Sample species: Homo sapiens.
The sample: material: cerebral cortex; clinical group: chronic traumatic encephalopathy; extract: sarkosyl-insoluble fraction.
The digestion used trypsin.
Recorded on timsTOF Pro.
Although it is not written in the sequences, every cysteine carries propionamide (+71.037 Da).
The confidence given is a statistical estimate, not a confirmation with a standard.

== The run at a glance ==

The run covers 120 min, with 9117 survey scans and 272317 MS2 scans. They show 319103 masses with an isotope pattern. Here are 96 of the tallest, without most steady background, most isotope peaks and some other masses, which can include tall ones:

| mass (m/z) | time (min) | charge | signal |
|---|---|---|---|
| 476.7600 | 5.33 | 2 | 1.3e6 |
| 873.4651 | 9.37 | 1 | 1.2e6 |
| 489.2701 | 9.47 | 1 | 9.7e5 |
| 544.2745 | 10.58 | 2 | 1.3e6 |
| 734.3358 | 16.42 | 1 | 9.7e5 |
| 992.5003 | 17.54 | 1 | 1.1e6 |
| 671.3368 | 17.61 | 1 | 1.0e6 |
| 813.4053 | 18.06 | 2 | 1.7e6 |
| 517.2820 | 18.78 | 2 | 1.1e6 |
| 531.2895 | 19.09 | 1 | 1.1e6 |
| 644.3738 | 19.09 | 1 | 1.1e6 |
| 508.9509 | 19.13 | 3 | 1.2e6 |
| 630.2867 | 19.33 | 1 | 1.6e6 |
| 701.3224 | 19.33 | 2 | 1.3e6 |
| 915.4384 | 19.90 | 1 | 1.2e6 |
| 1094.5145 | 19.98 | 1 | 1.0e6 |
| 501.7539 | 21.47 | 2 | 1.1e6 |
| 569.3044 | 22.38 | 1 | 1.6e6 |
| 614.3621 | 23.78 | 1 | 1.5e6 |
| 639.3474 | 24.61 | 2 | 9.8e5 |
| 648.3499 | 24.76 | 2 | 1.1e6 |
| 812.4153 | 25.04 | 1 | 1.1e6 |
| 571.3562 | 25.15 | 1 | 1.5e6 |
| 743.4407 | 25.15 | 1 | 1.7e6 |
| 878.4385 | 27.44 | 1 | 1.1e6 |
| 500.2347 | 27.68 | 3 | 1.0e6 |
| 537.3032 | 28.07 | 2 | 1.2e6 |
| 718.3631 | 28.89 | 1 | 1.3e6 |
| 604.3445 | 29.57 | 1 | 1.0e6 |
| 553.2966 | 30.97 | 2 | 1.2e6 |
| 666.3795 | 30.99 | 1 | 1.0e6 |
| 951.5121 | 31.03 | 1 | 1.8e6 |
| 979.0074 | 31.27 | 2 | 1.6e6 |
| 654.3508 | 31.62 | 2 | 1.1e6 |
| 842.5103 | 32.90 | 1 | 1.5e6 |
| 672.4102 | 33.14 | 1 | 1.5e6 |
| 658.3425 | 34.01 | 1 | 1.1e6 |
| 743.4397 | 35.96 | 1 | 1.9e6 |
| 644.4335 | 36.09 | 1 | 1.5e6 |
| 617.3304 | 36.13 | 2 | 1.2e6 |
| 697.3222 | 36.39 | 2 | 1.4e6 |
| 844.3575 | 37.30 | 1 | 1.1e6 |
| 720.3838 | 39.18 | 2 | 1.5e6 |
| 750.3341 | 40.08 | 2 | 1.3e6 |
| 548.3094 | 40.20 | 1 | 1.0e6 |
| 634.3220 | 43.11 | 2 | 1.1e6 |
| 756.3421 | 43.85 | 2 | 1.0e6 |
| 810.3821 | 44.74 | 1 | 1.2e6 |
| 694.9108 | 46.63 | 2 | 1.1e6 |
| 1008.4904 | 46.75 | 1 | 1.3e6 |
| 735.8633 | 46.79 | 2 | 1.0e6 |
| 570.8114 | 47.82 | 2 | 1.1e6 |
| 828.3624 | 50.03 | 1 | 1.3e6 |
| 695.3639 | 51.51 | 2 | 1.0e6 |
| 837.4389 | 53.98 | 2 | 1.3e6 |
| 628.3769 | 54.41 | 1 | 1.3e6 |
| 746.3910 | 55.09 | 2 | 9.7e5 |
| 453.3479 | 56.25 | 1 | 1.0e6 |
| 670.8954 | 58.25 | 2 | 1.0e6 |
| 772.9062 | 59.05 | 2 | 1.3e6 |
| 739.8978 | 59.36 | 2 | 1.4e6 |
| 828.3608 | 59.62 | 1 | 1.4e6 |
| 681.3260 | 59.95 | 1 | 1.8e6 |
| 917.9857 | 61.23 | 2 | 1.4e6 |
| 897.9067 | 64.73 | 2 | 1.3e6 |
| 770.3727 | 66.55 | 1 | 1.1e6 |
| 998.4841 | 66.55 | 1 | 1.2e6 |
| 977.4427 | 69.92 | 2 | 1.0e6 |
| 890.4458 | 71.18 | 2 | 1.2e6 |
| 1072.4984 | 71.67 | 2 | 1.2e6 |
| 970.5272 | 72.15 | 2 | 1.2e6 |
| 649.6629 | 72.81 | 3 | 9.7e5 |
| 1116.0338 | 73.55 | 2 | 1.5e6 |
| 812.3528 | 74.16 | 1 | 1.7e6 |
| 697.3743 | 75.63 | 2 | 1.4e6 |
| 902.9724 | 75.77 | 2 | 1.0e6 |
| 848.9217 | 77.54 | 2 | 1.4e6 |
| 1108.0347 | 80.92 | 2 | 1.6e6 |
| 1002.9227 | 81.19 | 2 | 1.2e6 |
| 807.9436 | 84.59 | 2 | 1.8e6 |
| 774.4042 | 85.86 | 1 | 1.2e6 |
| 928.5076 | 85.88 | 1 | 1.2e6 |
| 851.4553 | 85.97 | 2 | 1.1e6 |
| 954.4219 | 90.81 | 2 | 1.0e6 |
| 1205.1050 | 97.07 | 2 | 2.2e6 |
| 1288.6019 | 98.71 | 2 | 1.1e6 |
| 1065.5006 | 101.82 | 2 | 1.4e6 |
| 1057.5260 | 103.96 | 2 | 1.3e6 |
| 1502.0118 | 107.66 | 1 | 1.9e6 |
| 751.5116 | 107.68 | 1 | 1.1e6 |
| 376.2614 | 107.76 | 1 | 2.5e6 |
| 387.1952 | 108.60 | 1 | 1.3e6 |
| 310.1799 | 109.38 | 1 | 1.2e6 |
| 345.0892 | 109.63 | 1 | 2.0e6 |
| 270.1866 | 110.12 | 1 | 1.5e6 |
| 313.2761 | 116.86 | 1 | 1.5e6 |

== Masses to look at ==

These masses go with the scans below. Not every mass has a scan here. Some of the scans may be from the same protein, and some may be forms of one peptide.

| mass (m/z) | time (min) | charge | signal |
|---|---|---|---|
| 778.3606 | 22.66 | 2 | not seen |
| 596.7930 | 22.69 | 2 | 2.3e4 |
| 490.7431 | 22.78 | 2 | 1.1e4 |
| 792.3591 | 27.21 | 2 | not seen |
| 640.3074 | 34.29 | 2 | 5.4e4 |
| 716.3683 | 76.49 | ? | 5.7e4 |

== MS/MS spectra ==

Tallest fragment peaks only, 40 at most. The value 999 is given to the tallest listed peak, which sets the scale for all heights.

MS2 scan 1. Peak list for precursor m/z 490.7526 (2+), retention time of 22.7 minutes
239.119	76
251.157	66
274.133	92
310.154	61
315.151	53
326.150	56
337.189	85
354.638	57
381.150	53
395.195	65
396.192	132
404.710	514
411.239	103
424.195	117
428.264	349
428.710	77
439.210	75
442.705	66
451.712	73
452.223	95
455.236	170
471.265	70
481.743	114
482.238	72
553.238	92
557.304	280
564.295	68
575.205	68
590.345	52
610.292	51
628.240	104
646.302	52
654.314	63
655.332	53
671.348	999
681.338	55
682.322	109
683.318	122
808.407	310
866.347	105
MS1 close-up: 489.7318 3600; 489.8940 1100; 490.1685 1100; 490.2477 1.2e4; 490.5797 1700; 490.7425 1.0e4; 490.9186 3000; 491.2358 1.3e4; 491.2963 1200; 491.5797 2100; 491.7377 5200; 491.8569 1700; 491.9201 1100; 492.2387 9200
Best hit: ATHNEPGVR
Certainty: 0.99
Fragment matches: 310.154 b3, 381.150 int(HNE), 396.192 y7-17^2+, 404.710 y7^2+, 411.239 y4-17, 424.195 b4, 428.264 y4, 455.236 y8^2+, 481.743 precursor-18^2+, 482.238 precursor-17^2+, 553.238 b5, 557.304 y5, 654.314 y6-17, 671.348 y6, 808.407 y7

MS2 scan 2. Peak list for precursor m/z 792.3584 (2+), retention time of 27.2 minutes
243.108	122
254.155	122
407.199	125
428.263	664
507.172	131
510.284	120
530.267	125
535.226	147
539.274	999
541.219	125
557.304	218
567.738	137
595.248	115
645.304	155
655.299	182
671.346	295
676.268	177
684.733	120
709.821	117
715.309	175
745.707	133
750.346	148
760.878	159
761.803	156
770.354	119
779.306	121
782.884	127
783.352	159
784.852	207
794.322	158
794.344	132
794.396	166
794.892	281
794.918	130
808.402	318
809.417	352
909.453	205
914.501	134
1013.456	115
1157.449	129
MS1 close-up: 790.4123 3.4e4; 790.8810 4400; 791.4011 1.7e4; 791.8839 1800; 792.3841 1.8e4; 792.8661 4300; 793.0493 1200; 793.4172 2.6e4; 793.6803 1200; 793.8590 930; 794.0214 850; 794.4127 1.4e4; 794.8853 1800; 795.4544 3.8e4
Best hit: (+27.99)-FESDPATHNEPGVR
Certainty: 0.35
Not ruled out: anything else [0.65]
Fragment matches: 428.263 y4, 507.172 b4, 530.267 y10-18^2+, 539.274 y10^2+, 557.304 y5, 671.346 y6, 783.352 precursor-18^2+, 808.402 y7, 909.453 y8

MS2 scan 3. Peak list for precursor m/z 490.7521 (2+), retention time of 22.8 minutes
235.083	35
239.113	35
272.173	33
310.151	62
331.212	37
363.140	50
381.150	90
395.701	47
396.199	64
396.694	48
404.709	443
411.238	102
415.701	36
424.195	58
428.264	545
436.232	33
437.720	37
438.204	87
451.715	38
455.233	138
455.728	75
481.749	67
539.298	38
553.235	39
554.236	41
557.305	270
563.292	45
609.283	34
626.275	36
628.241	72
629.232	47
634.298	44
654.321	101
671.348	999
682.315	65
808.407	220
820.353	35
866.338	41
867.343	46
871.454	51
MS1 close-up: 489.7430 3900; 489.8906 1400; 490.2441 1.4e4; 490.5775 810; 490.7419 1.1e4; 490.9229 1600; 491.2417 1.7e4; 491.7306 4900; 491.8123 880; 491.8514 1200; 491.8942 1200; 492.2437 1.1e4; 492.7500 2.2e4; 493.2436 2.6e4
The same precursor as scan 1 and at about the same time. Recurring here: scan 1's b4, b5, y4, y5, y6, y7, y7^2+ and y8^2+.
Best hit: ATHNEPGVR
Certainty: 0.99
Fragment matches: 239.113 int(TH), 310.151 b3, 331.212 y3, 363.140 int(HNE-18), 381.150 int(HNE), 395.701 y7-18^2+, 396.199 y7-17^2+, 404.709 y7^2+, 411.238 y4-17, 424.195 b4, 428.264 y4, 455.233 y8^2+, 481.749 precursor-18^2+, 539.298 y5-18, 553.235 b5, 557.305 y5, 654.321 y6-17, 671.348 y6, 808.407 y7

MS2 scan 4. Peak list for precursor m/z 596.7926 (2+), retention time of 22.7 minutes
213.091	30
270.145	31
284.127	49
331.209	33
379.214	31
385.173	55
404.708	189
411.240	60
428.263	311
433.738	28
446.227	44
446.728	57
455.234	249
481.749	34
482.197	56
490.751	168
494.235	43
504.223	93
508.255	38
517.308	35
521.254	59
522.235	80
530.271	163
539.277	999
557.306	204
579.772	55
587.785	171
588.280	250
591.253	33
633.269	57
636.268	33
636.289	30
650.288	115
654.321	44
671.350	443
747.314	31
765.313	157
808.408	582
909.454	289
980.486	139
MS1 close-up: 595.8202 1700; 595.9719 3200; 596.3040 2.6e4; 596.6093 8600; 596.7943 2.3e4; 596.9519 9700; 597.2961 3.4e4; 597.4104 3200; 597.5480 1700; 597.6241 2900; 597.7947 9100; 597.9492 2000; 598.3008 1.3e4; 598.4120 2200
Relative to scan 1, this peptide measures about 212.08 Da heavier. The peaks in common include that scan's y4, y5, y6, y7, y7^2+ and y8^2+. Shifted by that mass: that scan's b3 to 522.235 (b5 here), b4 to 636.268 (b6 here), b5 to 765.313 (b7 here).
Best hit: DPATHNEPGVR
Certainty: 0.99
Fragment matches: 213.091 b2, 270.145 int(PAT), 284.127 b3, 331.209 y3, 385.173 b4, 404.708 y7^2+, 411.240 y4-17, 428.263 y4, 446.227 y8-18^2+, 455.234 y8^2+, 481.749 y9-18^2+, 482.197 int(THNE), 490.751 y9^2+, 494.235 a5, 504.223 b5-18, 522.235 b5, 530.271 y10-18^2+, 539.277 y10^2+, 557.306 y5, 587.785 precursor-18^2+, 588.280 precursor-17^2+, 636.268 b6, 650.288 int(PATHNE), 654.321 y6-17, 671.350 y6, 747.314 b7-18, 765.313 b7, 808.408 y7, 909.454 y8, 980.486 y9

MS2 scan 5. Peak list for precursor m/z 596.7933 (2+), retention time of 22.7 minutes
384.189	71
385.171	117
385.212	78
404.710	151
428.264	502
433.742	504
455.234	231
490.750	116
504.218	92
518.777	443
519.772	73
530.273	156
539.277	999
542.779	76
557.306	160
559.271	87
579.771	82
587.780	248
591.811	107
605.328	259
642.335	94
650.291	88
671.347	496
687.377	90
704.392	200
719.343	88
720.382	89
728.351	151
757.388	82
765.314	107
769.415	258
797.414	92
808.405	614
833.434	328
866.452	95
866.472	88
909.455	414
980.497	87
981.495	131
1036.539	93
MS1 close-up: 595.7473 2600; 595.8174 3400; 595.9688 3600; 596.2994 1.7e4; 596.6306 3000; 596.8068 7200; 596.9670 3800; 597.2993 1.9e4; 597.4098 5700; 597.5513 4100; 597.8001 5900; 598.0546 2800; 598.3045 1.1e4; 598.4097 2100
Same precursor as scan 4 and at about the same time. The peaks in common include that scan's y6, y7, y7^2+, y8, y8^2+, y9, y9^2+ and y10^2+.
Best hit: DPATHNEPGVR
Certainty: 0.99
Fragment matches: 385.171 b4, 404.710 y7^2+, 428.264 y4, 455.234 y8^2+, 490.750 y9^2+, 504.218 b5-18, 530.273 y10-18^2+, 539.277 y10^2+, 557.306 y5, 587.780 precursor-18^2+, 650.291 int(PATHNE), 671.347 y6, 765.314 b7, 808.405 y7, 909.455 y8, 980.497 y9

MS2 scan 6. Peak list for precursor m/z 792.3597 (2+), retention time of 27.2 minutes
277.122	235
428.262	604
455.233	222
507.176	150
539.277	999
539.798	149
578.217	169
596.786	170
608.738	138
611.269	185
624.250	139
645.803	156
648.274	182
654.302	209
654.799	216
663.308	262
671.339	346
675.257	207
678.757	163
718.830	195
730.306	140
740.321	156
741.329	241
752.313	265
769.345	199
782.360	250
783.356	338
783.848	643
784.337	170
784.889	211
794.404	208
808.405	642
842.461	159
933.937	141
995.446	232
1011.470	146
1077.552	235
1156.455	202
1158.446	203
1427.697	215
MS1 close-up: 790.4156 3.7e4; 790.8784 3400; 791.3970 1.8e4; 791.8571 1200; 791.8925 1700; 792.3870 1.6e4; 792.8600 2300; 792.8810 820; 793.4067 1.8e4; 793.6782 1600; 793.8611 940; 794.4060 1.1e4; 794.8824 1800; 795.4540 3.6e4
Compared with scan 5, the neutral mass is about 391.13 Da heavier. Recurring here: that scan's y4, y6, y7, y8^2+ and y10^2+. Shifted by that mass: scan 5's b7 to 1156.455 (b10 here).
Best hit: FES(+27.99)DPATHNEPGVR
Certainty: 0.90
Fragment matches: 277.122 b2, 428.262 y4, 455.233 y8^2+, 507.176 b4, 539.277 y10^2+, 596.786 y11^2+, 654.302 y12^2+, 654.799 y12^2+ iso1, 671.339 y6, 675.257 b6, 718.830 y13^2+, 783.356 precursor-18^2+, 783.848 precursor-17^2+, 808.405 y7, 1077.552 y10, 1156.455 b10

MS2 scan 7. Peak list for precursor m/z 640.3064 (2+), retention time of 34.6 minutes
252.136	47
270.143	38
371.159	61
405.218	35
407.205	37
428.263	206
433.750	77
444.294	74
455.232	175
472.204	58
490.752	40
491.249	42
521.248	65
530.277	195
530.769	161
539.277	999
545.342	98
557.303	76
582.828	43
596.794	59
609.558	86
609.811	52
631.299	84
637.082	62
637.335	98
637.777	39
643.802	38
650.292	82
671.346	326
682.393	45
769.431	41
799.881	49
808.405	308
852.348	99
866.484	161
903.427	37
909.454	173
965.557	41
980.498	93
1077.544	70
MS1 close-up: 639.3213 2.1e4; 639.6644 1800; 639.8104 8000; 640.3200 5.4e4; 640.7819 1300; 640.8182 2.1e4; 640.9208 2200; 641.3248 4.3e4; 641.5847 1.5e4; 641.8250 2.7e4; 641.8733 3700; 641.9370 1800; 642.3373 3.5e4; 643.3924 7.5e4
Relative to scan 5, the neutral mass is about 87.03 Da heavier. Recurring here: scan 5's y5, y6, y7, y8, y8^2+, y9, y9^2+ and y10^2+. Shifted by that mass: scan 5's b4 to 472.204 (b5 here), b7 to 852.348 (b8 here).
Best hit: SDPATHNEPGVR
Certainty: 0.99
Fragment matches: 252.136 int(PAT-18), 270.143 int(PAT), 371.159 b4, 407.205 int(PATH), 428.263 y4, 455.232 y8^2+, 472.204 b5, 490.752 y9^2+, 491.249 y9^2+ iso1, 521.248 int(PATHN), 530.277 y10-18^2+, 530.769 y10-17^2+, 539.277 y10^2+, 557.303 y5, 596.794 y11^2+, 631.299 precursor-18^2+, 650.292 int(PATHNE), 671.346 y6, 808.405 y7, 852.348 b8, 909.454 y8, 980.498 y9, 1077.544 y10

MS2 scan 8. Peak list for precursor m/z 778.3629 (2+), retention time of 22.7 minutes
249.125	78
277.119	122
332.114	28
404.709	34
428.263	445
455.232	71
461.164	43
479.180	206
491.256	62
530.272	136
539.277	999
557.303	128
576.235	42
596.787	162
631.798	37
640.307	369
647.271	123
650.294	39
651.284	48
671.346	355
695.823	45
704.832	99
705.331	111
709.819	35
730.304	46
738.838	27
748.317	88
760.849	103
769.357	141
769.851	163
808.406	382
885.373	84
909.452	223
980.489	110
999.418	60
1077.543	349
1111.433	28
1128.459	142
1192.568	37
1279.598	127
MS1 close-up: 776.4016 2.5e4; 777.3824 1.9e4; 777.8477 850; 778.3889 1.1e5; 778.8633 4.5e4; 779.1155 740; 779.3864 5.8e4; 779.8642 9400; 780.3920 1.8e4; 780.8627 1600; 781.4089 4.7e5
Against scan 6, the neutral mass is about 27.99 Da lighter. The peaks in common include that scan's b2, y4, y6, y7, y8^2+, y10, y10^2+ and y11^2+. Shifted by that mass, divided by the ion's charge: scan 6's b4 to 479.180, b6 to 647.271, b10 to 1128.459, y12^2+ to 640.307, y13^2+ to 704.832.
Best hit: FESDPATHNEPGVR
Certainty: 0.99
Fragment matches: 249.125 a2, 277.119 b2, 404.709 y7^2+, 428.263 y4, 455.232 y8^2+, 461.164 b4-18, 479.180 b4, 530.272 y10-18^2+, 539.277 y10^2+, 557.303 y5, 576.235 b5, 596.787 y11^2+, 631.798 y12-17^2+, 640.307 y12^2+, 647.271 b6, 650.294 int(PATHNE), 671.346 y6, 695.823 y13-18^2+, 704.832 y13^2+, 705.331 y13^2+ iso1, 730.304 b7-18, 748.317 b7, 769.357 precursor-18^2+, 769.851 precursor-17^2+, 808.406 y7, 885.373 b8, 909.452 y8, 980.489 y9, 999.418 b9, 1077.543 y10, 1111.433 b10-17, 1128.459 b10, 1192.568 y11, 1279.598 y12

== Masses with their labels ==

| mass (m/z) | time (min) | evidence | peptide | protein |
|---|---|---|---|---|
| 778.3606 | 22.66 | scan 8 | FESDPATHNEPGVR | SEPTIN11 |
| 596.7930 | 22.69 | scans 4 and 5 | DPATHNEPGVR | SEPTIN11 |
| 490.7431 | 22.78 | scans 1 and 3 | ATHNEPGVR | SEPTIN11 |
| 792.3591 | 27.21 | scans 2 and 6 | FES(+27.99)DPATHNEPGVR | SEPTIN11 |
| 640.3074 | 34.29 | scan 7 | SDPATHNEPGVR | SEPTIN11 |
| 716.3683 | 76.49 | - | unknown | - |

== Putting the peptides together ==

- Scans 1, 3, 4, 5, 6, 7 and 8: 4 peptides of Septin-11 (SEPTIN11, Q9NVA2). These scans cover residues 66-79 of its 429 residues. Scan 2 may belong here too.